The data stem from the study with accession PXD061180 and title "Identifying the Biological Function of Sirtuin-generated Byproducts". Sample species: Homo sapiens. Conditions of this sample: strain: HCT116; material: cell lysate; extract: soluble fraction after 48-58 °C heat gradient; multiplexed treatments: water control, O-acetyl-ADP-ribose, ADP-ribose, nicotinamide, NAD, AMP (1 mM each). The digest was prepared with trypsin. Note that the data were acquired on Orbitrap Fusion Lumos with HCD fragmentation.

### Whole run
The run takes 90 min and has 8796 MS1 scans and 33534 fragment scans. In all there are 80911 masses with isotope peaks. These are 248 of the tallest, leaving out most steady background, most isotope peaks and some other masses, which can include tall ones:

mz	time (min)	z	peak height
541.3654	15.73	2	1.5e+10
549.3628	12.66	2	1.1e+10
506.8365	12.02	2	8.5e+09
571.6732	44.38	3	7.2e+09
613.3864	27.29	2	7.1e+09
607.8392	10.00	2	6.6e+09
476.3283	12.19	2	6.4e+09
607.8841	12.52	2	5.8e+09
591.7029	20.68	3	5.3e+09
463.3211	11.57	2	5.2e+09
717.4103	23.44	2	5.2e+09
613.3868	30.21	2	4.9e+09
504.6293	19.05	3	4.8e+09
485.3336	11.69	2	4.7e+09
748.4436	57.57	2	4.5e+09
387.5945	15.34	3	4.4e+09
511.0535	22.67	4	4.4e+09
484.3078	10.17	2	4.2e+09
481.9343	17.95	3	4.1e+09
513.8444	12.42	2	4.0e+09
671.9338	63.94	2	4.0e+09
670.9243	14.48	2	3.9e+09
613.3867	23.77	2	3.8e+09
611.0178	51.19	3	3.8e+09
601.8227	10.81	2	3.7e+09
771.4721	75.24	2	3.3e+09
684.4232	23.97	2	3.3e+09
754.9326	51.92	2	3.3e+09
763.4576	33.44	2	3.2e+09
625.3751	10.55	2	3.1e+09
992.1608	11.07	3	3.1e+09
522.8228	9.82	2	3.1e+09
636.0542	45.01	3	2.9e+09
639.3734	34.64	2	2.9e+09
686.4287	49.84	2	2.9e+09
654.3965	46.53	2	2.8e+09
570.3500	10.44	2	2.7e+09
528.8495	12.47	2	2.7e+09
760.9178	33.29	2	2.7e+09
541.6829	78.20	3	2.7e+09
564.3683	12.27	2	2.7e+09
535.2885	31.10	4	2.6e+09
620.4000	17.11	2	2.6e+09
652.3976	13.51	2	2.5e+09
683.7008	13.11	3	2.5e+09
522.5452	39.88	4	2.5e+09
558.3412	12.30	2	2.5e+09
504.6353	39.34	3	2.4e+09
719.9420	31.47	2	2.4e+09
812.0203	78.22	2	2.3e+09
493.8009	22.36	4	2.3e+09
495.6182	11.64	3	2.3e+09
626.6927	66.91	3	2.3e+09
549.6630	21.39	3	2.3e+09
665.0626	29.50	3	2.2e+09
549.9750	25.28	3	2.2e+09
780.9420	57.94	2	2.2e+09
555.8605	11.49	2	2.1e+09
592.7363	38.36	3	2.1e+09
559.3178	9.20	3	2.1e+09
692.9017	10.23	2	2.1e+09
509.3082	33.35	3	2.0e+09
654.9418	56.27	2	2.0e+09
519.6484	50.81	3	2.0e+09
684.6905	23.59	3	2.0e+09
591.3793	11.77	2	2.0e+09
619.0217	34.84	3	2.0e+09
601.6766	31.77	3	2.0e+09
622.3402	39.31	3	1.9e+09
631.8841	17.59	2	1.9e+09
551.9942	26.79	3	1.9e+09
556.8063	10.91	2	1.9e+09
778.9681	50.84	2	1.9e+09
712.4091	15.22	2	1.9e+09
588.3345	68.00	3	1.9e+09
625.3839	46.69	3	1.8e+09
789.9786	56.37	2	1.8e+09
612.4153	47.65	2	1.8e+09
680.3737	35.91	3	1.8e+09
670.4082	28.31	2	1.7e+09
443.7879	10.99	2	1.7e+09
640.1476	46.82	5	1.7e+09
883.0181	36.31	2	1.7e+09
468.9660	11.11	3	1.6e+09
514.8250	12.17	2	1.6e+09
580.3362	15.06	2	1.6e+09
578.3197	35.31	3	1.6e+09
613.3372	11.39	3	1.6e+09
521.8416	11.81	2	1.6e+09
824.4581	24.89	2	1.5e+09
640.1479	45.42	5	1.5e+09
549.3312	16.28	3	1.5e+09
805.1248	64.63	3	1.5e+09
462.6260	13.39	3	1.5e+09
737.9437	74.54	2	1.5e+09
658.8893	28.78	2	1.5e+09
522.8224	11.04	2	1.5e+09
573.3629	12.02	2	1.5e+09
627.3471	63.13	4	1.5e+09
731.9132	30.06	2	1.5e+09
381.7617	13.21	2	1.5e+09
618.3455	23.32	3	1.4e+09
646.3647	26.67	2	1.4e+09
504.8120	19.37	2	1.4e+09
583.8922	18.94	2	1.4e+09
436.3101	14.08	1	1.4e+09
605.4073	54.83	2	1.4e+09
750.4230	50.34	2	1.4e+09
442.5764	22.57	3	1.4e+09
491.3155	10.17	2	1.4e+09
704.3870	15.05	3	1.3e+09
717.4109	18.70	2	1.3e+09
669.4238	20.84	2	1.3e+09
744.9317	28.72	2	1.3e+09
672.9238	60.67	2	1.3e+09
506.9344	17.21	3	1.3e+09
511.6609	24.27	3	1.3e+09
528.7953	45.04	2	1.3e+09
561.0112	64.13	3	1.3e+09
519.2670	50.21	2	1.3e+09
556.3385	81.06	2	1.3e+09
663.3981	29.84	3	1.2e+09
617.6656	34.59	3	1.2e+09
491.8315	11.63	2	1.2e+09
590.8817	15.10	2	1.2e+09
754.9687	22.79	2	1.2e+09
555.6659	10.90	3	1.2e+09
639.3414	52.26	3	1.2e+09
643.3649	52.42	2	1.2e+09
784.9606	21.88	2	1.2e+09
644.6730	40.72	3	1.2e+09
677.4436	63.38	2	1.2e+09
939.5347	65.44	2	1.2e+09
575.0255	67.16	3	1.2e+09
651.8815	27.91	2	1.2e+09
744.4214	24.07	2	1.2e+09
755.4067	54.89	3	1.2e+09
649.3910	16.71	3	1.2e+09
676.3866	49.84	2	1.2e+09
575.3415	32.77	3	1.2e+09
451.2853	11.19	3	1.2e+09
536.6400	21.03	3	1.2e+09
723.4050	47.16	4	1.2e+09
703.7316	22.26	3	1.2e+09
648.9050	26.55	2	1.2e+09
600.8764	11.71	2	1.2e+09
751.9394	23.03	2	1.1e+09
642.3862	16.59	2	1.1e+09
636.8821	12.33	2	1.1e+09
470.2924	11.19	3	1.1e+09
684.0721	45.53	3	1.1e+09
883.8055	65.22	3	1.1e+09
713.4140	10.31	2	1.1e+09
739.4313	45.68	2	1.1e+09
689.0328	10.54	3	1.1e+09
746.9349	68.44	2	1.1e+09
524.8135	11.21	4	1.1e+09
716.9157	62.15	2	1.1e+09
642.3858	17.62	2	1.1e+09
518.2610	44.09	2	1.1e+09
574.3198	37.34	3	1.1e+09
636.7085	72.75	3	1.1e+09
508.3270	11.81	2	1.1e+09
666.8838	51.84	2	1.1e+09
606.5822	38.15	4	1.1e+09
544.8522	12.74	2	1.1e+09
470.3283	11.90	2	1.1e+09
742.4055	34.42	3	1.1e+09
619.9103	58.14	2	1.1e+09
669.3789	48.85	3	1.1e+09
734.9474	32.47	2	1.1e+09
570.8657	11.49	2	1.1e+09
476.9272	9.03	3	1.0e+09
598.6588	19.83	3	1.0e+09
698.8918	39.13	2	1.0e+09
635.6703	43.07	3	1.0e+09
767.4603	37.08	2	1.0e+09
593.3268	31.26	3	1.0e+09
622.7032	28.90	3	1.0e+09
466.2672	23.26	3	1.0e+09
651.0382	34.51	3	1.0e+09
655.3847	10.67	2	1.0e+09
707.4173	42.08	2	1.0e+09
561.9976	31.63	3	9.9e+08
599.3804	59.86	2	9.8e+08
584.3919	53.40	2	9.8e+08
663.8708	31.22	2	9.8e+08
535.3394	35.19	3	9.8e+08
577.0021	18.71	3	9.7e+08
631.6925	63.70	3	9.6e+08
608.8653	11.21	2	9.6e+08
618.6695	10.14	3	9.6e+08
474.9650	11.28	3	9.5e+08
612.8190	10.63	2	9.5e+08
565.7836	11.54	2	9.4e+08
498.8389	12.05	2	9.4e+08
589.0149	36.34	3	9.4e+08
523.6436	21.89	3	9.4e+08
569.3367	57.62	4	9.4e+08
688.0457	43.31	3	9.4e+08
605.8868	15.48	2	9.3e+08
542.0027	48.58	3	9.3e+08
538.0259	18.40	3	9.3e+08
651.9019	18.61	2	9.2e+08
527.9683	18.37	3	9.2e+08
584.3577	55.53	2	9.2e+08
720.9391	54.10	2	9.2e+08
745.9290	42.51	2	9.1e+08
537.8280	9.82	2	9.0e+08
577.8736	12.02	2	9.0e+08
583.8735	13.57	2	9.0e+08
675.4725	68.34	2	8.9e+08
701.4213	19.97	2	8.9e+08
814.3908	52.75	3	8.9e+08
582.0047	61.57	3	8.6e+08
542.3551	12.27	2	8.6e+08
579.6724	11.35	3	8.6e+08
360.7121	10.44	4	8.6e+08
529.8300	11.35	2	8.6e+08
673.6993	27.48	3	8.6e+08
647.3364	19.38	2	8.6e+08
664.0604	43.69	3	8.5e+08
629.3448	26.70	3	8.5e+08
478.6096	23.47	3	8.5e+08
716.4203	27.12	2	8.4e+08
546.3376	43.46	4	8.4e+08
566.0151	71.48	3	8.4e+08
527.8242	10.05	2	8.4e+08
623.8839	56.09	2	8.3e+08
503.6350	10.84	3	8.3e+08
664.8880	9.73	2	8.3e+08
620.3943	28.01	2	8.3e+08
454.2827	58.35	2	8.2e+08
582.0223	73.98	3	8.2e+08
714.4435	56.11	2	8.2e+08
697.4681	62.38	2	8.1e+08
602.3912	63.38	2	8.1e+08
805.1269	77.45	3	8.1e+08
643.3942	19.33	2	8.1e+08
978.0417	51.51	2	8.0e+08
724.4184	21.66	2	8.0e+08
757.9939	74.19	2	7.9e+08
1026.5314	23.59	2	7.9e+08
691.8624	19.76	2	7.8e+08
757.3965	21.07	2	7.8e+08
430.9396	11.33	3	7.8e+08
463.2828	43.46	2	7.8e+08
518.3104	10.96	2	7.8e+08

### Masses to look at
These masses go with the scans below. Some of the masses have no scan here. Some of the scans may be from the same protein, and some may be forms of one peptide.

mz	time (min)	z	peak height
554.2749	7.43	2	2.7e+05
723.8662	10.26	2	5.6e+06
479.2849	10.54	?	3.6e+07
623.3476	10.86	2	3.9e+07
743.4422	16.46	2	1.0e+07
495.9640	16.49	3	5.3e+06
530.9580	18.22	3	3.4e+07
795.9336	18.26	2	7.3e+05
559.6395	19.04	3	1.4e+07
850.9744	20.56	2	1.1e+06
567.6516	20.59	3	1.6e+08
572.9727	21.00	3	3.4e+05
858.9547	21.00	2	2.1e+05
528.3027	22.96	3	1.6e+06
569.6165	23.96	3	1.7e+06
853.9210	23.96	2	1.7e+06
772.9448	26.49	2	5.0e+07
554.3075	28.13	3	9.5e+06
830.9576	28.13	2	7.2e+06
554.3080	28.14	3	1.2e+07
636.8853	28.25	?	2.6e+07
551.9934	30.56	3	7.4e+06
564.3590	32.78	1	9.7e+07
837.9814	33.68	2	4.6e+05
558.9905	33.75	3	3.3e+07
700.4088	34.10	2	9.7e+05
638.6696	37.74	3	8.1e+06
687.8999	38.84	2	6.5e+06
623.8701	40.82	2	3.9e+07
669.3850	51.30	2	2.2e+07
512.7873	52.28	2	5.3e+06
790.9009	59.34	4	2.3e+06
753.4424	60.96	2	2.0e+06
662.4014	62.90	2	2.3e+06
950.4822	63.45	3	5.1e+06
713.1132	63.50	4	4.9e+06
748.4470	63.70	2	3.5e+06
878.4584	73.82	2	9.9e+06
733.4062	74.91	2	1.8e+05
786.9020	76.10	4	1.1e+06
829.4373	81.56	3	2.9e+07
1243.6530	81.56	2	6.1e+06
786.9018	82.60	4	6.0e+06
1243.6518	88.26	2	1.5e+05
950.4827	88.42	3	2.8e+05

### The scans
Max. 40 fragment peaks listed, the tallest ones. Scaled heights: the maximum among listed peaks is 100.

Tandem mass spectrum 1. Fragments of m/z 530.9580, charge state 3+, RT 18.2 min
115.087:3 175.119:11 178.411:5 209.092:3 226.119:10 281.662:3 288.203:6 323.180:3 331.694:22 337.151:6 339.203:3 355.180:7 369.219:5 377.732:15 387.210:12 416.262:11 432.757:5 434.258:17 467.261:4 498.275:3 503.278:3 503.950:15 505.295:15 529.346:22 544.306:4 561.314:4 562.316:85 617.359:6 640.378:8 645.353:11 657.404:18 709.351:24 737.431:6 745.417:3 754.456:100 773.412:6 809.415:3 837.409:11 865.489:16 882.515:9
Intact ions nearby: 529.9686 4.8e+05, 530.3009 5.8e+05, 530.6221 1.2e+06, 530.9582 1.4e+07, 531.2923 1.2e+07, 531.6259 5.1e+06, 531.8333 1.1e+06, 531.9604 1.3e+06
Sequence: (+304.21)-EAGM(+15.99)QPQLQIR
Probability: 0.99
Other possibilities: -
Source protein: Hypoxia up-regulated protein 1 (HYOU1, Q9Y4L1)
Matched peaks: 175.119 is y1, 226.119 is internal QP, 288.203 is y2, 339.203 is internal PQL, 369.219 is y6-NH3^2, 377.732 is y6^2, 416.262 is y3, 434.258 is b1, 467.261 is internal QPQL, 505.295 is b2, 529.346 is y4, 544.306 is b3-H2O, 562.316 is b3, 640.378 is y5-NH3, 645.353 is b4-CH4SO, 657.404 is y5, 709.351 is b4, 737.431 is y6-NH3, 754.456 is y6, 773.412 is b5-CH4SO, 809.415 is a5, 837.409 is b5, 865.489 is y7-NH3, 882.515 is y7

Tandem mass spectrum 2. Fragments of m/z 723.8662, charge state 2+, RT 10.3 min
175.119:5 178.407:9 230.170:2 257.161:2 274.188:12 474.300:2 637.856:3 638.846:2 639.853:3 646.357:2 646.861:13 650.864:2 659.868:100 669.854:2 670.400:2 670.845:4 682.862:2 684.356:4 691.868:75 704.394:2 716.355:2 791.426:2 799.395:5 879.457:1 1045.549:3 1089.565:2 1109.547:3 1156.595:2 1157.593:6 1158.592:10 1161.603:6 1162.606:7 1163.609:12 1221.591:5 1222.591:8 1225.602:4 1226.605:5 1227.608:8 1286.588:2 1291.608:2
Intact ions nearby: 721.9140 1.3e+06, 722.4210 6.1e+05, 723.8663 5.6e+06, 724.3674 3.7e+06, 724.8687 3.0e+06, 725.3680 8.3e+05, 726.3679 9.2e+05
Sequence: (+304.21)-GM(+15.99)M(+15.99)STVTEVR
Probability: 0.90
Other possibilities: -
Source protein: Proteasome adapter and scaffold protein ECM29 (ECPAS, Q5VYK3)
Matched peaks: 175.119 is y1, 257.161 is y2-NH3, 274.188 is y2, 691.868 is precursor-CH4SO^2, 704.394 is y6, 791.426 is y7, 879.457 is b6-CH4SO, 1109.547 is b8-CH4SO

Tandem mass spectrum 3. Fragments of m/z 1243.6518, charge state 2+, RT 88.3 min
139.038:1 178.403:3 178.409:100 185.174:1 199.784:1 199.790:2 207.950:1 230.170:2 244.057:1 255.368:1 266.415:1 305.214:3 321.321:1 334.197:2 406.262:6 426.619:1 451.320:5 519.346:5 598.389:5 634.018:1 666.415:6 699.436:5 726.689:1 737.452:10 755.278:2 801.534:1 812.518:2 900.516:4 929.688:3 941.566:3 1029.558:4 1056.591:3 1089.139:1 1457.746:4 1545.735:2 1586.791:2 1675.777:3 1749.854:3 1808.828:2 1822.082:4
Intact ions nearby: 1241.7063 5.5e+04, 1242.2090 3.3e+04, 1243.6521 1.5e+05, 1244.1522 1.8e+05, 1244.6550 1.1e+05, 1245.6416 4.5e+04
Sequence: (+304.21)-TLFAYEGTNEDELTFK(+304.21)
Probability: 0.99
Other possibilities: -
Source protein: CD2-associated protein (CD2AP, Q9Y5K6)
Matched peaks: 305.214 is cleaved tag, 406.262 is b1, 451.320 is y1, 519.346 is b2, 598.389 is y2, 666.415 is b3, 699.436 is y3, 737.452 is b4, 812.518 is y4, 900.516 is b5, 941.566 is y5, 1029.558 is b6, 1056.591 is y6, 1457.746 is y10, 1545.735 is b11, 1586.791 is y11, 1749.854 is y12

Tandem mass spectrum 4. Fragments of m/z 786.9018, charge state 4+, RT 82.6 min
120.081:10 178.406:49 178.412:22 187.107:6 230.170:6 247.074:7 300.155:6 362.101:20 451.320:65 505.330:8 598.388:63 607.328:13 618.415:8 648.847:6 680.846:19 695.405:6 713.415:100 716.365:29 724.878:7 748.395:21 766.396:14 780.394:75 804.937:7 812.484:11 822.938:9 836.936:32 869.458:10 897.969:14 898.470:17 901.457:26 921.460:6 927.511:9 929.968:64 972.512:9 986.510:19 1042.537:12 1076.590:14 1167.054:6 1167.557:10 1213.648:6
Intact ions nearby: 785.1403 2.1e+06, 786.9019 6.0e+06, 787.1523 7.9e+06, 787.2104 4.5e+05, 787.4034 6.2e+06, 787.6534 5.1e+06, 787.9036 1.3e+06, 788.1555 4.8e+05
Sequence: (+304.21)-TVLSANADHM(+15.99)AQIEGLMDDVDFK(+304.21)
Probability: 0.99
Other possibilities: -
Source protein: Hypoxia up-regulated protein 1 (HYOU1, Q9Y4L1)
Matched peaks: 120.081 is imm(F), 247.074 is internal MD, 300.155 is internal IEG, 362.101 is internal MDD, 451.320 is y1, 505.330 is b2, 598.388 is y2, 607.328 is b9^2, 618.415 is b3, 680.846 is b10^2, 695.405 is y3-H2O, 713.415 is y3, 716.365 is b11^2, 780.394 is b12^2, 812.484 is y4, 836.936 is b13^2, 901.457 is b14^2, 921.460 is b15-NH3^2, 927.511 is y5, 929.968 is b15^2, 986.510 is b16^2, 1042.537 is y6, 1076.590 is b8, 1167.054 is b19^2, 1167.557 is b19^2 M+1, 1213.648 is b9

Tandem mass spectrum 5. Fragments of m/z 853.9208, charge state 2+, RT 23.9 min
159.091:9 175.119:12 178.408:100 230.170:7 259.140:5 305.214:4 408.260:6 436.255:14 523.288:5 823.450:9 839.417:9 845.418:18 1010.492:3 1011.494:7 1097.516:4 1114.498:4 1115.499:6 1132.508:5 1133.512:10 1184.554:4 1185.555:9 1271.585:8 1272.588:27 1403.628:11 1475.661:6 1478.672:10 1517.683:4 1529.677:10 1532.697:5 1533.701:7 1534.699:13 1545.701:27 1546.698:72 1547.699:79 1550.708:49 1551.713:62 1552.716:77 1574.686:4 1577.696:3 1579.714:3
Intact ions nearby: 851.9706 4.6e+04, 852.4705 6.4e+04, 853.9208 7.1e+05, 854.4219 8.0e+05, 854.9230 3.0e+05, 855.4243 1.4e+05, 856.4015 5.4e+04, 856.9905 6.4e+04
Sequence: (+304.21)-MSSSSSSSSWLTR
Probability: 0.90
Other possibilities: -
Source protein: Emerin (EMD, P50402)
Matched peaks: 159.091 is imm(W), 175.119 is y1, 259.140 is y2-NH3, 305.214 is cleaved tag, 408.260 is a1, 436.255 is b1, 523.288 is b2, 845.418 is precursor-NH3^2, 1010.492 is y9, 1097.516 is y10, 1114.498 is b9-H2O, 1115.499 is b9-H2O M+1, 1132.508 is b9, 1184.554 is y11, 1271.585 is y12

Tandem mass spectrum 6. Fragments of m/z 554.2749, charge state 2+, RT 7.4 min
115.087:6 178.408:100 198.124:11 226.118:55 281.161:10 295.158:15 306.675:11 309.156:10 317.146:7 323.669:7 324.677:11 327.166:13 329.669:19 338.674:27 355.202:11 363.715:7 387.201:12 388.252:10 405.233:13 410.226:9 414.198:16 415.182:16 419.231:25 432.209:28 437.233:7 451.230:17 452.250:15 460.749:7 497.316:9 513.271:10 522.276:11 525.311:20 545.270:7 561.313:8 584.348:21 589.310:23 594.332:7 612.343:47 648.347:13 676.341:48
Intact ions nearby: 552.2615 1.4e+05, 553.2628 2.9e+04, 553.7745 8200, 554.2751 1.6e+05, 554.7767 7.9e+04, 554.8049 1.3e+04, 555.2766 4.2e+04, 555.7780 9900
Sequence: (+304.21)-M(+15.99)HSPQTS
Probability: 0.99
Other possibilities: -
Source protein: Alanine--tRNA ligase, cytoplasmic (AARS1, P49588)
Matched peaks: 309.156 is internal PQT-H2O, 317.146 is y3-H2O, 327.166 is internal PQT, 387.201 is b4^2, 414.198 is y4-H2O, 415.182 is y4-NH3, 432.209 is y4, 451.230 is b5^2, 452.250 is b1, 522.276 is precursor-CH4SO^2, 525.311 is b2-CH4SO, 545.270 is precursor-H2O^2, 561.313 is a2, 589.310 is b2, 612.343 is b3-CH4SO, 648.347 is a3, 676.341 is b3

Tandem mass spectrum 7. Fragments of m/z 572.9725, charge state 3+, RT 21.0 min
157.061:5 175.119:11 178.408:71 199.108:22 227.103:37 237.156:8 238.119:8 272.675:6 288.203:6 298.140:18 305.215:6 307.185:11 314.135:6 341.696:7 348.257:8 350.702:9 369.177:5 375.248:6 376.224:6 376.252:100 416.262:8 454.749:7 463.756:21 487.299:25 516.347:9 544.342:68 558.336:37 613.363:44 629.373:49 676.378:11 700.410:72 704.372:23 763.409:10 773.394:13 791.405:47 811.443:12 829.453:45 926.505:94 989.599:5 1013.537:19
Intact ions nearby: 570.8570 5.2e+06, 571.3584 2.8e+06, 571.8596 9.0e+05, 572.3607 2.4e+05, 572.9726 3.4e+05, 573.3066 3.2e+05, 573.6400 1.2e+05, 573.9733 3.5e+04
Sequence: (+304.21)-APAC(+57.02)SPEAAAAQLR
Probability: 0.99
Other possibilities: -
Source protein: F-BAR domain only protein 1 (FCHO1, O14526)
Matched peaks: 175.119 is y1, 199.108 is internal PE-CO, 227.103 is internal PE, 288.203 is y2, 298.140 is internal PEA, 305.215 is cleaved tag, 314.135 is internal SPE, 348.257 is a1, 369.177 is internal PEAA, 376.252 is b1, 416.262 is y3, 454.749 is y9-H2O^2, 463.756 is y9^2, 487.299 is y4, 516.347 is a3, 544.342 is b3, 558.336 is y5, 629.373 is y6, 676.378 is a4, 700.410 is y7, 704.372 is b4, 763.409 is a5, 773.394 is b5-H2O, 791.405 is b5, 811.443 is y8-H2O, 829.453 is y8, 926.505 is y9, 1013.537 is y10

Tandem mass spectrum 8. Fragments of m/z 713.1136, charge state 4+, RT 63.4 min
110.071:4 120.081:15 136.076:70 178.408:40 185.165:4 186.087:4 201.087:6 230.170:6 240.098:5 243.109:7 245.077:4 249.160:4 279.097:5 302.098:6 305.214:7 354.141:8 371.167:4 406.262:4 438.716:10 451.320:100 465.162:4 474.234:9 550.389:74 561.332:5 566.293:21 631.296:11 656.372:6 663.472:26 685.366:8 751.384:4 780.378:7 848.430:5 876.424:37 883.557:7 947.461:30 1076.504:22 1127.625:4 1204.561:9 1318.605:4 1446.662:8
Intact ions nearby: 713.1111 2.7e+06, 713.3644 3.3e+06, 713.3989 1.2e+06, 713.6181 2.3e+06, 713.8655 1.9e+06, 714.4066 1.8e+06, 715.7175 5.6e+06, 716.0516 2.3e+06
Sequence: (+304.21)-TC(+57.02)FYAEQGGQIYDEGYLVK(+304.21)
Probability: 0.99
Other possibilities: -
Source protein: Alanine--tRNA ligase, cytoplasmic (AARS1, P49588)
Matched peaks: 120.081 is imm(F), 136.076 is imm(Y), 186.087 is internal QG, 201.087 is internal AE, 243.109 is internal QGG, 245.077 is internal DE, 279.097 is internal YD, 302.098 is internal DEG, 305.214 is cleaved tag, 371.167 is internal QGGQ, 406.262 is b1, 451.320 is y1, 465.162 is internal YDEG, 550.389 is y2, 566.293 is b2, 663.472 is y3, 685.366 is a3, 848.430 is a4, 876.424 is b4, 883.557 is y5, 947.461 is b5, 1076.504 is b6, 1127.625 is y7, 1204.561 is b7, 1318.605 is b9, 1446.662 is b10

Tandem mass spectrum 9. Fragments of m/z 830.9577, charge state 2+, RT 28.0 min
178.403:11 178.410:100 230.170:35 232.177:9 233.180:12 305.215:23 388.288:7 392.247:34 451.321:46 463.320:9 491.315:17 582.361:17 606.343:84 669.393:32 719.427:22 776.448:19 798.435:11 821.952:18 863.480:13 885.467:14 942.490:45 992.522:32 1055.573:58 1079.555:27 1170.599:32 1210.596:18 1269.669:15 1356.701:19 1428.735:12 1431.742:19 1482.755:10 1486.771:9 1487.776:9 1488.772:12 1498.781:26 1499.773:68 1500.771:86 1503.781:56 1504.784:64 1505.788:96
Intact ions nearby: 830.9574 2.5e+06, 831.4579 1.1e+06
Sequence: (+304.21)-SVDLGSESMK(+304.21)
Probability: 0.99
Other possibilities: -
Source protein: Hypoxia up-regulated protein 1 (HYOU1, Q9Y4L1)
Matched peaks: 305.215 is cleaved tag, 392.247 is b1, 451.321 is y1, 463.320 is a2, 491.315 is b2, 582.361 is y2, 606.343 is b3, 669.393 is y3, 719.427 is b4, 776.448 is b5, 798.435 is y4, 821.952 is precursor-H2O^2, 863.480 is b6, 885.467 is y5, 942.490 is y6, 992.522 is b7, 1055.573 is y7, 1079.555 is b8, 1170.599 is y8, 1210.596 is b9, 1269.669 is y9

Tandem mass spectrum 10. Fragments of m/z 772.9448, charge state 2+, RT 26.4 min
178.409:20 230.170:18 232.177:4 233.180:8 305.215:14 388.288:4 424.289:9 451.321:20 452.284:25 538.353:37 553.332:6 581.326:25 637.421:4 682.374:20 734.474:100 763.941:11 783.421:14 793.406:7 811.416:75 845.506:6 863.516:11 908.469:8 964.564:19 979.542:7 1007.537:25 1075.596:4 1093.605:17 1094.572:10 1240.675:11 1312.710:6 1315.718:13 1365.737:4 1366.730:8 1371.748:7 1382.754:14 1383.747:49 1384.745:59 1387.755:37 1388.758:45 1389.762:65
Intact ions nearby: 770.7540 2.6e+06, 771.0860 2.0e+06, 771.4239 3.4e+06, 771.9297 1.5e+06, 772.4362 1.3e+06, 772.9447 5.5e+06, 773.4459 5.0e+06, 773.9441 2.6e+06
Sequence: (+304.21)-FETEPVSK(+304.21)
Probability: 0.99
Other possibilities: -
Source protein: CD2-associated protein (CD2AP, Q9Y5K6)
Matched peaks: 305.215 is cleaved tag, 424.289 is a1, 451.321 is y1, 452.284 is b1, 538.353 is y2, 553.332 is a2, 581.326 is b2, 637.421 is y3, 682.374 is b3, 734.474 is y4, 763.941 is precursor-H2O^2, 783.421 is a4, 793.406 is b4-H2O, 811.416 is b4, 845.506 is y5-H2O, 863.516 is y5, 908.469 is b5, 964.564 is y6, 979.542 is a6, 1007.537 is b6, 1075.596 is y7-H2O, 1093.605 is y7, 1094.572 is b7

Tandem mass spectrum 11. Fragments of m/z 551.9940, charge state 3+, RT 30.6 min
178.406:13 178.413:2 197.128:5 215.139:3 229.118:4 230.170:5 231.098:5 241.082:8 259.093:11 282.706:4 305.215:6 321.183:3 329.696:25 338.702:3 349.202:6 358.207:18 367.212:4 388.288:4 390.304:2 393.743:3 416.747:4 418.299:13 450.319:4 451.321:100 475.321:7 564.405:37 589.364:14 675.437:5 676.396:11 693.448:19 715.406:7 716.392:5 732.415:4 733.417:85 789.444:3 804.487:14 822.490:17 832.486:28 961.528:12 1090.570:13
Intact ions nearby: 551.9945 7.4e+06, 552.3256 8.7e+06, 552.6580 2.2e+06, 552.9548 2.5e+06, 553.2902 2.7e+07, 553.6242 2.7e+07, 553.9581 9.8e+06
Sequence: (+304.21)-IGNSGVEEIK(+304.21)
Probability: 0.99
Other possibilities: -
Source protein: Serine/threonine-protein kinase 38-like (STK38L, Q9Y2H1)
Matched peaks: 229.118 is internal VE, 231.098 is internal EE-CO, 241.082 is internal EE-H2O, 259.093 is internal EE, 282.706 is y2^2, 305.215 is cleaved tag, 390.304 is a1, 418.299 is b1, 451.321 is y1, 475.321 is b2, 564.405 is y2, 589.364 is b3, 675.437 is y3-H2O, 676.396 is b4, 693.448 is y3, 715.406 is b5-H2O, 716.392 is b5-NH3, 733.417 is b5, 804.487 is y4-H2O, 822.490 is y4, 832.486 is b6, 961.528 is b7, 1090.570 is b8

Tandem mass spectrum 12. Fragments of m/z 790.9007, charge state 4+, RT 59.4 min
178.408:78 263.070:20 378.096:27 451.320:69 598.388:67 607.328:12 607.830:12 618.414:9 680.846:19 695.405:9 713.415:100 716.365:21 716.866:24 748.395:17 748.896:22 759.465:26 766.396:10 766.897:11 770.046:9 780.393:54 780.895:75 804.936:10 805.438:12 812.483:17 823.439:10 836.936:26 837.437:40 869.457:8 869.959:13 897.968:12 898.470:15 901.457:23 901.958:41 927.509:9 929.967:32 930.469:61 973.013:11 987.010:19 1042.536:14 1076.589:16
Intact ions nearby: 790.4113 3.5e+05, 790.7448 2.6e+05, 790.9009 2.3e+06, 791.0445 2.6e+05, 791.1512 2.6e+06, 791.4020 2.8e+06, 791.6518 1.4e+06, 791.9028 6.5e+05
Relative to scan 4, this peptide measures about 16.00 Da heavier. The peaks in common include scan 4's b14^2, b15^2, y1, y2, y3, y4, y5 and y6.
Sequence: (+304.21)-TVLSANADHM(+15.99)AQIEGLM(+15.99)DDVDFK(+304.21)
Probability: 0.99
Other possibilities: -
Source protein: Hypoxia up-regulated protein 1 (HYOU1, Q9Y4L1)
Matched peaks: 263.070 is internal M(+15.99)D, 378.096 is internal M(+15.99)DD, 451.320 is y1, 598.388 is y2, 607.328 is b9^2, 607.830 is b9^2 M+1, 618.414 is b3, 680.846 is b10^2, 695.405 is y3-H2O, 713.415 is y3, 716.365 is b11^2, 716.866 is b11^2 M+1, 780.393 is b12^2, 780.895 is b12^2 M+1, 812.483 is y4, 836.936 is b13^2, 837.437 is b13^2 M+1, 901.457 is b14^2, 901.958 is b14^2 M+1, 927.509 is y5, 929.967 is b15^2, 930.469 is b15^2 M+1, 1042.536 is y6, 1076.589 is b8

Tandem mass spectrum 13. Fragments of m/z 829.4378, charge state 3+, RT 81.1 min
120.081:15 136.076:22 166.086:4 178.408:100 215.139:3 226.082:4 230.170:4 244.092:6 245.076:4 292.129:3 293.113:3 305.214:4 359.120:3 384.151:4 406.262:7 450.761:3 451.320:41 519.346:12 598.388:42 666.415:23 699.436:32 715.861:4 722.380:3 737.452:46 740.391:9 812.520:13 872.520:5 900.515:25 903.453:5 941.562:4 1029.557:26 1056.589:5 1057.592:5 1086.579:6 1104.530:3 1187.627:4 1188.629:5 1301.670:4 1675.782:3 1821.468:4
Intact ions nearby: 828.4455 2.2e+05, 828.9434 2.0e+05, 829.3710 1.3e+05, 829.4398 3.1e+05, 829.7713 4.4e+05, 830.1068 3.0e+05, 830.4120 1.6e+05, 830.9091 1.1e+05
Same neutral mass as scan 3, at another charge, but 7 min earlier. Recurring here: that scan's b5, b6, y1, y2, y3, y4, y5 and y6.
Sequence: (+304.21)-TLFAYEGTNEDELTFK(+304.21)
Probability: 0.99
Other possibilities: -
Source protein: CD2-associated protein (CD2AP, Q9Y5K6)
Matched peaks: 120.081 is imm(F), 136.076 is imm(Y), 215.139 is internal LT, 226.082 is internal NE-H2O, 244.092 is internal NE, 245.076 is internal ED, 293.113 is internal YE, 305.214 is cleaved tag, 359.120 is internal NED, 406.262 is b1, 451.320 is y1, 519.346 is b2, 598.388 is y2, 666.415 is b3, 699.436 is y3, 737.452 is b4, 812.520 is y4, 872.520 is a5, 900.515 is b5, 941.562 is y5, 1029.557 is b6, 1056.589 is y6, 1057.592 is y6 M+1, 1086.579 is b7, 1187.627 is b8, 1188.629 is b8 M+1, 1301.670 is b9

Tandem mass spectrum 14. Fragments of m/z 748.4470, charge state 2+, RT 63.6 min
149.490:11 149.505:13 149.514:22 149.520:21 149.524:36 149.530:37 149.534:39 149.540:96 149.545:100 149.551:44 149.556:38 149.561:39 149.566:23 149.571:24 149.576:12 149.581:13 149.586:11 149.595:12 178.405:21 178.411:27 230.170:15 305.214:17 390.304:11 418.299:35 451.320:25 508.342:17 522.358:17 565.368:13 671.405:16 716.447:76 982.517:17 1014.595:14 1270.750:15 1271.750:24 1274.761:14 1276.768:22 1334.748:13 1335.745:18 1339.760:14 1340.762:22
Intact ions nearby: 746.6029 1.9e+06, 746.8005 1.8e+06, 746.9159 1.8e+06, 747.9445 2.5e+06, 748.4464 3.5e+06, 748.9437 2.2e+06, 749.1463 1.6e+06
Sequence: (+304.21)-LFM(+15.99)IYGK(+304.21)
Probability: 0.90
Other possibilities: -
Source protein: Oxysterol-binding protein-related protein 2 (OSBPL2, Q9H1P3)
Matched peaks: 305.214 is cleaved tag, 390.304 is a1, 418.299 is b1, 451.320 is y1, 508.342 is y2, 565.368 is b2, 671.405 is y3, 716.447 is precursor-CH4SO^2, 1014.595 is y6-CH4SO

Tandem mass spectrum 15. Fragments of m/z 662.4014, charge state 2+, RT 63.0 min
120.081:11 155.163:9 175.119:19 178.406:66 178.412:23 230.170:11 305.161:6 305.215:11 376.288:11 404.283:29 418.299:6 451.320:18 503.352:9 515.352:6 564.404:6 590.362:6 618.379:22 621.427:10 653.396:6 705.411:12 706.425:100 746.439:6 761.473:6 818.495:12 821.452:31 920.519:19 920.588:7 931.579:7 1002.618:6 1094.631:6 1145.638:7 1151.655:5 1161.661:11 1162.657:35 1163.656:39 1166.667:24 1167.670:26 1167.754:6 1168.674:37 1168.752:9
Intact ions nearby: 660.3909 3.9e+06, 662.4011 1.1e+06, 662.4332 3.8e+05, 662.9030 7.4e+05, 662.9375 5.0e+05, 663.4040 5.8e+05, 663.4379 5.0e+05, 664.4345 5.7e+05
Sequence: (+304.21)-VVN(+0.98)SILAFR
Probability: 0.99
Other possibilities: -
Source protein: Aminoacylase-1 (ACY1, Q03154)
Matched peaks: 120.081 is imm(F), 175.119 is y1, 305.161 is y2-NH3, 305.215 is cleaved tag, 376.288 is a1, 404.283 is b1, 503.352 is b2, 618.379 is b3, 653.396 is precursor-H2O^2, 705.411 is b4, 706.425 is y6, 818.495 is b5, 821.452 is y7, 920.519 is y8, 931.579 is b6, 1002.618 is b7

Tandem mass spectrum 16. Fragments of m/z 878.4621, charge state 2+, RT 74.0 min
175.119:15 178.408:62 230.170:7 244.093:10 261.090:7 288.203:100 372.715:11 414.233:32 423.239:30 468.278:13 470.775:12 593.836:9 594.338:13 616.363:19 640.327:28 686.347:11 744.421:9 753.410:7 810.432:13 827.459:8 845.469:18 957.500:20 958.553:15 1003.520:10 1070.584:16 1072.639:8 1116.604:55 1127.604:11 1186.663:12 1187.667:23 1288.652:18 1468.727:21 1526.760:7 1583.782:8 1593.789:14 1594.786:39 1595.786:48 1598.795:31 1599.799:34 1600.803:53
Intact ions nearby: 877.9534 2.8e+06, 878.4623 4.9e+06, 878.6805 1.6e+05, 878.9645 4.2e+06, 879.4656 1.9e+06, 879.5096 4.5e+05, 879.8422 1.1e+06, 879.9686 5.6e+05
Sequence: (+304.21)-YGDLGFLGPEDLR
Probability: 0.99
Other possibilities: -
Source protein: Hypoxia up-regulated protein 1 (HYOU1, Q9Y4L1)
Matched peaks: 175.119 is y1, 288.203 is y2, 468.278 is b1, 640.327 is b3, 686.347 is y6, 753.410 is b4, 810.432 is b5, 957.500 is b6, 1003.520 is y9, 1070.584 is b7, 1116.604 is y10, 1127.604 is b8, 1288.652 is y12, 1468.727 is b11

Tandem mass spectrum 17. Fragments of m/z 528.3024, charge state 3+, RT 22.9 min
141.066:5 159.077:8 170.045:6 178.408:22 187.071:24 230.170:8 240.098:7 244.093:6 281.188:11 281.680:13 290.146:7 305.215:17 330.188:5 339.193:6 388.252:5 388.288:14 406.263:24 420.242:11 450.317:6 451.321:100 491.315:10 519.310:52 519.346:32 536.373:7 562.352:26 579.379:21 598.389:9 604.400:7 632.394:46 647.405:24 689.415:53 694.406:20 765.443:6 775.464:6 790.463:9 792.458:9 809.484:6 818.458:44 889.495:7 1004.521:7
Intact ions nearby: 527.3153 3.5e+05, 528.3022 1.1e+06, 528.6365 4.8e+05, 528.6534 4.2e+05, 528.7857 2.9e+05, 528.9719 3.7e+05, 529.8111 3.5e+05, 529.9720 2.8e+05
Sequence: (+304.21)-S(+27.99)VLGEADQK(+304.21)
Probability: 0.90
Other possibilities: -
Source protein: Alanine--tRNA ligase, cytoplasmic (AARS1, P49588)
Matched peaks: 159.077 is internal GE-CO, 187.071 is internal GE, 244.093 is internal DQ, 281.680 is y2-NH3^2, 305.215 is cleaved tag, 339.193 is y3-NH3^2, 420.242 is b1, 451.321 is y1, 491.315 is a2, 519.310 is b2, 562.352 is y2-NH3, 579.379 is y2, 604.400 is a3, 632.394 is b3, 689.415 is b4, 694.406 is y3, 765.443 is y4, 790.463 is a5, 818.458 is b5, 889.495 is b6, 1004.521 is b7

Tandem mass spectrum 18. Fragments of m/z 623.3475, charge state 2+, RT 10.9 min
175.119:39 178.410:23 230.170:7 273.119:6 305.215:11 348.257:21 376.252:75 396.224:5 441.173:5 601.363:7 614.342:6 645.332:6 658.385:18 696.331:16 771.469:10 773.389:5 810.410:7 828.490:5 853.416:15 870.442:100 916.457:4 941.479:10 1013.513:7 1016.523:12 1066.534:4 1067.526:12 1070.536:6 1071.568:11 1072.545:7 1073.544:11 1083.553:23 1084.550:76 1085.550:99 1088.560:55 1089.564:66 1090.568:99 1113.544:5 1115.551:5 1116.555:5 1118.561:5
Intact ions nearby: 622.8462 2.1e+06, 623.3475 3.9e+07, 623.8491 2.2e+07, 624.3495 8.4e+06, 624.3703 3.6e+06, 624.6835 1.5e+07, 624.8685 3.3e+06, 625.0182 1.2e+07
Sequence: (+304.21)-APGAGLGQDR
Probability: 0.99
Other possibilities: -
Source protein: Emerin (EMD, P50402)
Matched peaks: 175.119 is y1, 273.119 is y2-NH3, 305.215 is cleaved tag, 348.257 is a1, 376.252 is b1, 396.224 is internal PGAGL, 601.363 is b4, 614.342 is precursor-H2O^2, 645.332 is y6, 658.385 is b5, 771.469 is b6, 773.389 is y8, 828.490 is b7, 853.416 is y9-NH3, 870.442 is y9, 1071.568 is b9

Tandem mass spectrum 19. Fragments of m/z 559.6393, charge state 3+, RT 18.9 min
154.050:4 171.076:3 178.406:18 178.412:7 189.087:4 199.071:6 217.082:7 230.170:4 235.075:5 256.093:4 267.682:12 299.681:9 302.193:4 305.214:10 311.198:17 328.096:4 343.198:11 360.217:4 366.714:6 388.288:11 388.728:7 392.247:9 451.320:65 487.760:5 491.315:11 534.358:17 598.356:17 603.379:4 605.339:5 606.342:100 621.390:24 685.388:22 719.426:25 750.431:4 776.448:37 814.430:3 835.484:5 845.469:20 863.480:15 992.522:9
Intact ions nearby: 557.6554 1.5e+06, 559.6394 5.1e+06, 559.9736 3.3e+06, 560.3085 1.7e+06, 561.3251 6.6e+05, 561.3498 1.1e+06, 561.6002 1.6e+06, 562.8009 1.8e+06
Relative to scan 9, the neutral mass is about 16.00 Da heavier. The peaks in common include that scan's b1, b2, b3, b4, b5, b6, b7 and y1. Moved by the same mass: that scan's y2 to 598.356, y3 to 685.388, y4 to 814.430.
Sequence: (+304.21)-SVDLGSESM(+15.99)K(+304.21)
Probability: 0.99
Other possibilities: -
Source protein: Hypoxia up-regulated protein 1 (HYOU1, Q9Y4L1)
Matched peaks: 189.087 is internal SE-CO, 199.071 is internal SE-H2O, 217.082 is internal SE, 235.075 is internal SM(+15.99), 267.682 is y2-CH4SO^2, 299.681 is y2^2, 305.214 is cleaved tag, 311.198 is y3-CH4SO^2, 343.198 is y3^2, 392.247 is b1, 451.320 is y1, 491.315 is b2, 534.358 is y2-CH4SO, 598.356 is y2, 606.342 is b3, 621.390 is y3-CH4SO, 685.388 is y3, 719.426 is b4, 750.431 is y4-CH4SO, 776.448 is b5, 814.430 is y4, 835.484 is a6, 845.469 is b6-H2O, 863.480 is b6, 992.522 is b7

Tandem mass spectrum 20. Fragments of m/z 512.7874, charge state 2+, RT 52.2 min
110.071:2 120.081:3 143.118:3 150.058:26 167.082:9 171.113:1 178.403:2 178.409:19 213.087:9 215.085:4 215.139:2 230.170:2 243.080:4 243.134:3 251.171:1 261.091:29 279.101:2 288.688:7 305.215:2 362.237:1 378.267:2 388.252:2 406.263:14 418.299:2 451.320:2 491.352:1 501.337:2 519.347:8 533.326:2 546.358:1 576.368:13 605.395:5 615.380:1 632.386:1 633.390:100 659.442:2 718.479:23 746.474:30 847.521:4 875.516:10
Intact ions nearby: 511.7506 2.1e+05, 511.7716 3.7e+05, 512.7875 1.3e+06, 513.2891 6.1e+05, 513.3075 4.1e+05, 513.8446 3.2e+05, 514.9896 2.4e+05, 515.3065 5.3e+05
Sequence: (+304.21)-TLGGLEM
Probability: 0.99
Other possibilities: -
Source protein: Hypoxia up-regulated protein 1 (HYOU1, Q9Y4L1)
Matched peaks: 143.118 is internal LG-CO, 150.058 is y1, 171.113 is internal LG, 215.139 is internal LE-CO, 243.134 is internal LE, 261.091 is y2-H2O, 279.101 is y2, 305.215 is cleaved tag, 378.267 is a1, 406.263 is b1, 491.352 is a2, 501.337 is b2-H2O, 519.347 is b2, 576.368 is b3, 605.395 is a4, 615.380 is b4-H2O, 633.390 is b4, 718.479 is a5, 746.474 is b5, 847.521 is a6, 875.516 is b6

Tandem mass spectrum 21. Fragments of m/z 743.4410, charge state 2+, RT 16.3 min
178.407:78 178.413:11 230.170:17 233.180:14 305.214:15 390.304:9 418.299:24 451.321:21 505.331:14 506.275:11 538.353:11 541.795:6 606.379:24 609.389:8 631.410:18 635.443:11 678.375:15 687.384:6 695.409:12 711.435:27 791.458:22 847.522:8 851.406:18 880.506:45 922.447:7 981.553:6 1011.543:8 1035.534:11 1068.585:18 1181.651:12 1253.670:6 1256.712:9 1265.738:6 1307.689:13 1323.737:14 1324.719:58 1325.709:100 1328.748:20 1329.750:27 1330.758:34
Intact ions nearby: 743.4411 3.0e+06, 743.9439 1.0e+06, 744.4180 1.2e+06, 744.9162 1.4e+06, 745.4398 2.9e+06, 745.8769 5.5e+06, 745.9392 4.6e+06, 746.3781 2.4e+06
Sequence: (+304.21)-LSTPSSASK(+304.21)
Probability: 0.99
Other possibilities: -
Source protein: CD2-associated protein (CD2AP, Q9Y5K6)
Matched peaks: 305.214 is cleaved tag, 390.304 is a1, 418.299 is b1, 451.321 is y1, 505.331 is b2, 538.353 is y2, 606.379 is b3, 609.389 is y3, 880.506 is y6, 981.553 is y7, 1068.585 is y8

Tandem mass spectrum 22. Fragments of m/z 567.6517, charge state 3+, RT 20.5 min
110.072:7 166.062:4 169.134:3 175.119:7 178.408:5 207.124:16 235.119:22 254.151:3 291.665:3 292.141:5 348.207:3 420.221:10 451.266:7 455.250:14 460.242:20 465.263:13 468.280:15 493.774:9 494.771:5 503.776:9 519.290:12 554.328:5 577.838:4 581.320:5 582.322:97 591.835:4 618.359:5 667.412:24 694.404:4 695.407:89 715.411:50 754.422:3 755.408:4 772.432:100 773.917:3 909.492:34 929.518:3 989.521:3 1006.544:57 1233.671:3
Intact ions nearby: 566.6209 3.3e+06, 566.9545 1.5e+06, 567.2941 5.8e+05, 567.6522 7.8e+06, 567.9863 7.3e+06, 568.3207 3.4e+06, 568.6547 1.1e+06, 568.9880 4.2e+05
Sequence: (+304.21)-YNIPHGPVVGSTR
Probability: 0.99
Other possibilities: -
Source protein: Emerin (EMD, P50402)
Matched peaks: 110.072 is imm(H), 175.119 is y1, 207.124 is internal PH-CO, 235.119 is internal PH, 254.151 is internal GPV, 292.141 is internal PHG, 348.207 is internal IPH, 420.221 is y4, 455.250 is y9^2, 465.263 is b5^2, 468.280 is b1, 493.774 is b6^2, 494.771 is y10-H2O^2, 503.776 is y10^2, 519.290 is y5, 554.328 is a2, 582.322 is b2, 591.835 is b8^2, 618.359 is y6, 667.412 is a3, 695.407 is b3, 715.411 is y7, 754.422 is y8-H2O, 755.408 is y8-NH3, 772.432 is y8, 909.492 is y9, 929.518 is b5, 989.521 is y10-NH3, 1006.544 is y10, 1233.671 is y12

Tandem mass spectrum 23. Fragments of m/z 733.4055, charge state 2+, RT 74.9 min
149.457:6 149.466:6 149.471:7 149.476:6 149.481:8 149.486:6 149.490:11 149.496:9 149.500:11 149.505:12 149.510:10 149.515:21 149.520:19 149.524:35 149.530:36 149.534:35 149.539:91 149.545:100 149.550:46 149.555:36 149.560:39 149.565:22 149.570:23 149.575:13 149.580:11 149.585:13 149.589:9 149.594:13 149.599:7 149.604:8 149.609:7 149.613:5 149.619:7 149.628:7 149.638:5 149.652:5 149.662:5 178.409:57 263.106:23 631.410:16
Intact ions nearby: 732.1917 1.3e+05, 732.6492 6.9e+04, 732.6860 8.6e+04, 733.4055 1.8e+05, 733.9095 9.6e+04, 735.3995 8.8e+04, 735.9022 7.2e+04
Sequence: (+304.21)-AVGVPALGFSPM(+15.99)
Probability: 0.30
Other possibilities: anything else, 0.70
Source protein: Aminoacylase-1 (ACY1, Q03154), if the peptide is right
Matched peaks: 263.106 is y2, 631.410 is b4

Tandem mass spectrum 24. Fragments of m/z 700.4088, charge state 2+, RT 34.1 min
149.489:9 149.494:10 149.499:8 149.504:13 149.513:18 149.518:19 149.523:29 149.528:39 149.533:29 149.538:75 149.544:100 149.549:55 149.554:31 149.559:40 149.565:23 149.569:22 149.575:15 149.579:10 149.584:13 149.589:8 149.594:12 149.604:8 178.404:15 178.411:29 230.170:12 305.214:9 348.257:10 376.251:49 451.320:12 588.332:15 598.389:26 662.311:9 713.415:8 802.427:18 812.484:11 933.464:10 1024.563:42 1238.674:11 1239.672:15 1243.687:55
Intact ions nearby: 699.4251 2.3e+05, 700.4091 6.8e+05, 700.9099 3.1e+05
Sequence: (+304.21)-APDVDFK(+304.21)
Probability: 0.99
Other possibilities: -
Source protein: Aminoacylase-1 (ACY1, Q03154)
Matched peaks: 305.214 is cleaved tag, 348.257 is a1, 376.251 is b1, 451.320 is y1, 588.332 is b3, 598.389 is y2, 713.415 is y3, 802.427 is b5, 812.484 is y4, 1024.563 is y6

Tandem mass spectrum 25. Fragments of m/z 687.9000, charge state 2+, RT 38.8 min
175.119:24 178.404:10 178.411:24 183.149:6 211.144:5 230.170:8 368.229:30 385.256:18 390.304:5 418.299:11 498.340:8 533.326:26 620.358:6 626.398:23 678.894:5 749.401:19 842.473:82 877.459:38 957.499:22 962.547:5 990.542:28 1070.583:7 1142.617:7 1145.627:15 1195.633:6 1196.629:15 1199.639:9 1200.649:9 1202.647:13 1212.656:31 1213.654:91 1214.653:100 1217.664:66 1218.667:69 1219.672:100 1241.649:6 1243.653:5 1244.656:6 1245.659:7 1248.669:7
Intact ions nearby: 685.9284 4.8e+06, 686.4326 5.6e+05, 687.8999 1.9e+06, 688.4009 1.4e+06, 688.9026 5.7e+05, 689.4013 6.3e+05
Sequence: (+304.21)-LDSEQLPLR
Probability: 0.99
Other possibilities: -
Source protein: CD2-associated protein (CD2AP, Q9Y5K6)
Matched peaks: 175.119 is y1, 368.229 is y3-NH3, 385.256 is y3, 390.304 is a1, 418.299 is b1, 498.340 is y4, 533.326 is b2, 620.358 is b3, 626.398 is y5, 678.894 is precursor-H2O^2, 749.401 is b4, 842.473 is y7, 877.459 is b5, 957.499 is y8, 962.547 is a6, 990.542 is b6

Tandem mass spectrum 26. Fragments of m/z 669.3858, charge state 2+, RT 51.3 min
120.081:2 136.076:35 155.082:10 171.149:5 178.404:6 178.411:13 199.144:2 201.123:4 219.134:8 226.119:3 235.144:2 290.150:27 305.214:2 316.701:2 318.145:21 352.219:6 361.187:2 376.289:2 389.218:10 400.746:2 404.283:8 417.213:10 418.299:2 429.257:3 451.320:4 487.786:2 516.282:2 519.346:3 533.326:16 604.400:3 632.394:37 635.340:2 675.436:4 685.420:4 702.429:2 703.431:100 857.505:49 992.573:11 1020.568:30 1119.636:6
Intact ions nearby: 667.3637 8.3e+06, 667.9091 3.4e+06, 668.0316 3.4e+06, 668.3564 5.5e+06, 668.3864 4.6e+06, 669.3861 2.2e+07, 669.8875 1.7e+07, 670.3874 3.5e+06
Sequence: (+304.21)-VEVAPGYVVT
Probability: 0.99
Other possibilities: -
Source protein: Aminoacylase-1 (ACY1, Q03154)
Matched peaks: 136.076 is imm(Y), 155.082 is internal PG, 171.149 is internal VV-CO, 199.144 is internal VV, 201.123 is y2-H2O, 219.134 is y2, 226.119 is internal APG, 305.214 is cleaved tag, 318.145 is internal PGY, 376.289 is a1, 404.283 is b1, 417.213 is internal PGYV, 516.282 is internal PGYVV, 533.326 is b2, 604.400 is a3, 632.394 is b3, 635.340 is y6, 675.436 is a4, 685.420 is b4-H2O, 703.431 is b4, 857.505 is b6, 992.573 is a7, 1020.568 is b7, 1119.636 is b8

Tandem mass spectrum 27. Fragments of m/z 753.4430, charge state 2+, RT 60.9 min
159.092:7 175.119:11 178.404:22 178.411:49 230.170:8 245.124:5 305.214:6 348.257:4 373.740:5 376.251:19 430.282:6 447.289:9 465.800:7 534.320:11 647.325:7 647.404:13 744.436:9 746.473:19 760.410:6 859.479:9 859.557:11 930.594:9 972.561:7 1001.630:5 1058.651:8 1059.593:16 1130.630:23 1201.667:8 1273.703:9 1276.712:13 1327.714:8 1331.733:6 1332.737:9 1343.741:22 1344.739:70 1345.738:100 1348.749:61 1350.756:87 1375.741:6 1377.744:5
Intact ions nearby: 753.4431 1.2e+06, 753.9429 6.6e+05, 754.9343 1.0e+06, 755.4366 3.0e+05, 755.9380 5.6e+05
Sequence: (+304.21)-AASIVLAAGWSR
Probability: 0.99
Other possibilities: -
Source protein: Acyl-coenzyme A diphosphatase NUDT19 (NUDT19, A8MXV4)
Matched peaks: 159.092 is imm(W), 175.119 is y1, 245.124 is y2-NH3, 305.214 is cleaved tag, 348.257 is a1, 376.251 is b1, 447.289 is b2, 534.320 is b3, 647.325 is y6, 647.404 is b4, 744.436 is precursor-H2O^2, 746.473 is b5, 760.410 is y7, 859.479 is y8, 859.557 is b6, 930.594 is b7, 972.561 is y9, 1001.630 is b8, 1058.651 is b9, 1059.593 is y10, 1130.630 is y11

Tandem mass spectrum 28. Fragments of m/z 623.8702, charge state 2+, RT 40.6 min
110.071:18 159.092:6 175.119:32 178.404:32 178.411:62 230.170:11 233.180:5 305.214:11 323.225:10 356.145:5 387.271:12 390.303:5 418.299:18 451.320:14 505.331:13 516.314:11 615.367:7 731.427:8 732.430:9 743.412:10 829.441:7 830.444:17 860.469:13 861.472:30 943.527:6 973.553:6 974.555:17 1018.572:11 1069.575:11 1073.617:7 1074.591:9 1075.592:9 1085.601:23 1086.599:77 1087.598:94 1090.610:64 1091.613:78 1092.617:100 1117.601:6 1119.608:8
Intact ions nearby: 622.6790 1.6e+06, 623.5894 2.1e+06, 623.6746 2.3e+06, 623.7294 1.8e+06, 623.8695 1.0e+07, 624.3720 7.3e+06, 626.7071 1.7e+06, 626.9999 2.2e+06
Sequence: (+304.21)-LSPEELVR
Probability: 0.90
Other possibilities: -
Source protein: Kinesin light chain 3 (KLC3, Q6P597)
Matched peaks: 175.119 is y1, 305.214 is cleaved tag, 387.271 is y3, 390.303 is a1, 418.299 is b1, 505.331 is b2, 516.314 is y4, 731.427 is b4, 829.441 is y7, 860.469 is b5, 973.553 is b6

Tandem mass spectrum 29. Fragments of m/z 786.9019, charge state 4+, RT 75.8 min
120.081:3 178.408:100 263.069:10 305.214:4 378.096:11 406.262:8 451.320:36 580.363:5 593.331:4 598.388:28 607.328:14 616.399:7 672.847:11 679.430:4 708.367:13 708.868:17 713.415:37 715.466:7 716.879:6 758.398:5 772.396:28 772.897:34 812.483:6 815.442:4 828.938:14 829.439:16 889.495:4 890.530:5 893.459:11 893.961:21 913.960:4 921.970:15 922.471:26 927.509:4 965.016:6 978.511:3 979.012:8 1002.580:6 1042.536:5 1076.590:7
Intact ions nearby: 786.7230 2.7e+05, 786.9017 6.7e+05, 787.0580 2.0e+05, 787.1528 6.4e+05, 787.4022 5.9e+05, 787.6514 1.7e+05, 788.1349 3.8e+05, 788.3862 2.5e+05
Same precursor as scan 4, but 7 min earlier. A modification may sit on another residue here, which would move the fragments between the two sites. The peaks in common include that scan's b8, b9^2, y1, y2, y3, y4, y5 and y6.
Sequence: (+304.21)-TVLSANADHMAQIEGLM(+15.99)DDVDFK(+304.21)
Probability: 0.99
Other possibilities: -
Source protein: Hypoxia up-regulated protein 1 (HYOU1, Q9Y4L1)
Matched peaks: 120.081 is imm(F), 263.069 is internal M(+15.99)D, 305.214 is cleaved tag, 378.096 is internal M(+15.99)DD, 406.262 is b1, 451.320 is y1, 598.388 is y2, 607.328 is b9^2, 672.847 is b10^2, 708.367 is b11^2, 708.868 is b11^2 M+1, 713.415 is y3, 772.396 is b12^2, 772.897 is b12^2 M+1, 812.483 is y4, 828.938 is b13^2, 829.439 is b13^2 M+1, 890.530 is b6, 893.459 is b14^2, 893.961 is b14^2 M+1, 921.970 is b15^2, 922.471 is b15^2 M+1, 927.509 is y5, 978.511 is b16^2, 979.012 is b16^2 M+1, 1042.536 is y6, 1076.590 is b8

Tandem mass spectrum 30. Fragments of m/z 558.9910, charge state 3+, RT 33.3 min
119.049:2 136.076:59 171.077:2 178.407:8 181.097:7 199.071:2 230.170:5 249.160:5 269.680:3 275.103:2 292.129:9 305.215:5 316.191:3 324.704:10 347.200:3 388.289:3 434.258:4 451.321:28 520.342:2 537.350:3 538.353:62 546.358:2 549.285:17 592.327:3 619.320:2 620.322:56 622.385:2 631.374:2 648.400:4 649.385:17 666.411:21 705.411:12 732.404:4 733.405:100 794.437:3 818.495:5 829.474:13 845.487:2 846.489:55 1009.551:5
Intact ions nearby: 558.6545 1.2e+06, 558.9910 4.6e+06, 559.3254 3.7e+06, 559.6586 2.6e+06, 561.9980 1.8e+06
Sequence: (+304.21)-EDALLYQSK(+304.21)
Probability: 0.99
Other possibilities: -
Source protein: Emerin (EMD, P50402)
Matched peaks: 136.076 is imm(Y), 269.680 is y2^2, 292.129 is internal YQ, 305.215 is cleaved tag, 324.704 is y3-H2O^2, 434.258 is b1, 451.321 is y1, 520.342 is y2-H2O, 538.353 is y2, 549.285 is b2, 592.327 is a3, 620.322 is b3, 648.400 is y3-H2O, 649.385 is y3-NH3, 666.411 is y3, 705.411 is a4, 733.405 is b4, 818.495 is a5, 829.474 is y4, 846.489 is b5, 1009.551 is b6

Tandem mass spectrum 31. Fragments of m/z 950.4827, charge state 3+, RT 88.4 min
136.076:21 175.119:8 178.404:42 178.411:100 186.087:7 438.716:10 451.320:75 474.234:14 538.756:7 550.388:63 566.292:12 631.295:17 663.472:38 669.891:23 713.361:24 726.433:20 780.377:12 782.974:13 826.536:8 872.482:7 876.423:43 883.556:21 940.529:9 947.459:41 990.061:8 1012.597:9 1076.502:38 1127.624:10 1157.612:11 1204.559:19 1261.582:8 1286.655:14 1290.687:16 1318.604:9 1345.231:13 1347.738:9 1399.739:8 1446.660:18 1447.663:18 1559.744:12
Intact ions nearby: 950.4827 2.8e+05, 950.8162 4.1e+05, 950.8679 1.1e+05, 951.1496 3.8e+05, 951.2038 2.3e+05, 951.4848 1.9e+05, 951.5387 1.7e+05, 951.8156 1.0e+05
Same neutral mass as scan 8, in a different charge state, but 25 min later. Shared peaks include that scan's b7, b9, b10, y1, y2, y3, y5 and y7.
Sequence: (+304.21)-TC(+57.02)FYAEQGGQIYDEGYLVK(+304.21)
Probability: 0.99
Other possibilities: -
Source protein: Alanine--tRNA ligase, cytoplasmic (AARS1, P49588)
Matched peaks: 136.076 is imm(Y), 186.087 is internal QG, 451.320 is y1, 550.388 is y2, 566.292 is b2, 663.472 is y3, 713.361 is b3, 826.536 is y4, 876.423 is b4, 883.556 is y5, 947.459 is b5, 1012.597 is y6, 1076.502 is b6, 1127.624 is y7, 1204.559 is b7, 1261.582 is b8, 1290.687 is y8, 1318.604 is b9, 1446.660 is b10, 1447.663 is b10 M+1, 1559.744 is b11

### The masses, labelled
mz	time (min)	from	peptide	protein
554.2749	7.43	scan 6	(+304.21)-M(+15.99)HSPQTS	AARS1
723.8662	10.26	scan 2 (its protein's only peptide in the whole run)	(+304.21)-GM(+15.99)M(+15.99)STVTEVR	ECPAS (rests on one peptide)
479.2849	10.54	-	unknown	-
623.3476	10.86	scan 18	(+304.21)-APGAGLGQDR	EMD
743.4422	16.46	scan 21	(+304.21)-LSTPSSASK(+304.21)	CD2AP
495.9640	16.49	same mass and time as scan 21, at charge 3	(+304.21)-LSTPSSASK(+304.21)	CD2AP
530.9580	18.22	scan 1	(+304.21)-EAGM(+15.99)QPQLQIR	HYOU1
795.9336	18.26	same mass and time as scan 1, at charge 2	(+304.21)-EAGM(+15.99)QPQLQIR	HYOU1
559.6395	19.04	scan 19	(+304.21)-SVDLGSESM(+15.99)K(+304.21)	HYOU1
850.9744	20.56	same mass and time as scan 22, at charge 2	(+304.21)-YNIPHGPVVGSTR	EMD
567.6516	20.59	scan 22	(+304.21)-YNIPHGPVVGSTR	EMD
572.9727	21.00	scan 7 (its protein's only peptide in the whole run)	(+304.21)-APAC(+57.02)SPEAAAAQLR	FCHO1 (rests on one peptide)
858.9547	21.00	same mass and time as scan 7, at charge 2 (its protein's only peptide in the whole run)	(+304.21)-APAC(+57.02)SPEAAAAQLR	FCHO1 (rests on one peptide)
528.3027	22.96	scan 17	(+304.21)-S(+27.99)VLGEADQK(+304.21)	AARS1
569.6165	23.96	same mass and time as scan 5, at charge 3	(+304.21)-MSSSSSSSSWLTR	EMD
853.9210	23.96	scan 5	(+304.21)-MSSSSSSSSWLTR	EMD
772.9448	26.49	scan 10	(+304.21)-FETEPVSK(+304.21)	CD2AP
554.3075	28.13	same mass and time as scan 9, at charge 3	(+304.21)-SVDLGSESMK(+304.21)	HYOU1
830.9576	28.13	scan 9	(+304.21)-SVDLGSESMK(+304.21)	HYOU1
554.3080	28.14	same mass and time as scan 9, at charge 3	(+304.21)-SVDLGSESMK(+304.21)	HYOU1
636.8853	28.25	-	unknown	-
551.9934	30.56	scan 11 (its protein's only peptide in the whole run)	(+304.21)-IGNSGVEEIK(+304.21)	STK38L (rests on one peptide)
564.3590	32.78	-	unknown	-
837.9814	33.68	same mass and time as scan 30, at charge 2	(+304.21)-EDALLYQSK(+304.21)	EMD
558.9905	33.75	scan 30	(+304.21)-EDALLYQSK(+304.21)	EMD
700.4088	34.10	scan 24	(+304.21)-APDVDFK(+304.21)	ACY1
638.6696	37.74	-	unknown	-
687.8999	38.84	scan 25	(+304.21)-LDSEQLPLR	CD2AP
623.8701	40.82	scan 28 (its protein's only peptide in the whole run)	(+304.21)-LSPEELVR	KLC3 (rests on one peptide)
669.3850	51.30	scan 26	(+304.21)-VEVAPGYVVT	ACY1
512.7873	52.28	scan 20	(+304.21)-TLGGLEM	HYOU1
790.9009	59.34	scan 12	(+304.21)-TVLSANADHM(+15.99)AQIEGLM(+15.99)DDVDFK(+304.21)	HYOU1
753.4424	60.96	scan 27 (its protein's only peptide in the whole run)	(+304.21)-AASIVLAAGWSR	NUDT19 (rests on one peptide)
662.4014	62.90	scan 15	(+304.21)-VVN(+0.98)SILAFR	ACY1
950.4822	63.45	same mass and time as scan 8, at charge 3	(+304.21)-TC(+57.02)FYAEQGGQIYDEGYLVK(+304.21)	AARS1
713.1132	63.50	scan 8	(+304.21)-TC(+57.02)FYAEQGGQIYDEGYLVK(+304.21)	AARS1
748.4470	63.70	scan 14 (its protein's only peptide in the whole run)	(+304.21)-LFM(+15.99)IYGK(+304.21)	OSBPL2 (rests on one peptide)
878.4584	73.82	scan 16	(+304.21)-YGDLGFLGPEDLR	HYOU1
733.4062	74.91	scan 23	(+304.21)-AVGVPALGFSPM(+15.99) (only a guess)	ACY1, if the peptide is right
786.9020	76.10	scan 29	(+304.21)-TVLSANADHMAQIEGLM(+15.99)DDVDFK(+304.21)	HYOU1
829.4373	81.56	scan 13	(+304.21)-TLFAYEGTNEDELTFK(+304.21)	CD2AP
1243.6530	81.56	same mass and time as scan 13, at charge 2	(+304.21)-TLFAYEGTNEDELTFK(+304.21)	CD2AP
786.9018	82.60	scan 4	(+304.21)-TVLSANADHM(+15.99)AQIEGLMDDVDFK(+304.21)	HYOU1
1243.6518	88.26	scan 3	(+304.21)-TLFAYEGTNEDELTFK(+304.21)	CD2AP
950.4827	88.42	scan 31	(+304.21)-TC(+57.02)FYAEQGGQIYDEGYLVK(+304.21)	AARS1

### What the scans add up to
- Scans 1, 4, 9, 12, 16, 19, 20 and 29: 5 peptides of Hypoxia up-regulated protein 1 (HYOU1, Q9Y4L1). These scans cover residues 37-46, 252-262, 269-275, 318-340 and 497-509 of its 999 residues.
- Scans 3, 10, 13, 21 and 25: 4 peptides of CD2-associated protein (CD2AP, Q9Y5K6). These scans cover residues 276-291, 437-444, 447-455 and 549-557 of its 639 residues.
- Scans 5, 18, 22 and 30: 4 peptides of Emerin (EMD, P50402). These scans cover residues 19-31, 80-88, 191-203 and 212-221 of its 254 residues.
- Scans 6, 8, 17 and 31: 3 peptides of Alanine--tRNA ligase, cytoplasmic (AARS1, P49588). These scans cover residues 532-550, 617-625 and 880-886 of its 968 residues.
- Scans 15, 24 and 26: 3 peptides of Aminoacylase-1 (ACY1, Q03154). These scans cover residues 52-61, 222-230 and 278-284 of its 408 residues. Scan 23 may belong here too.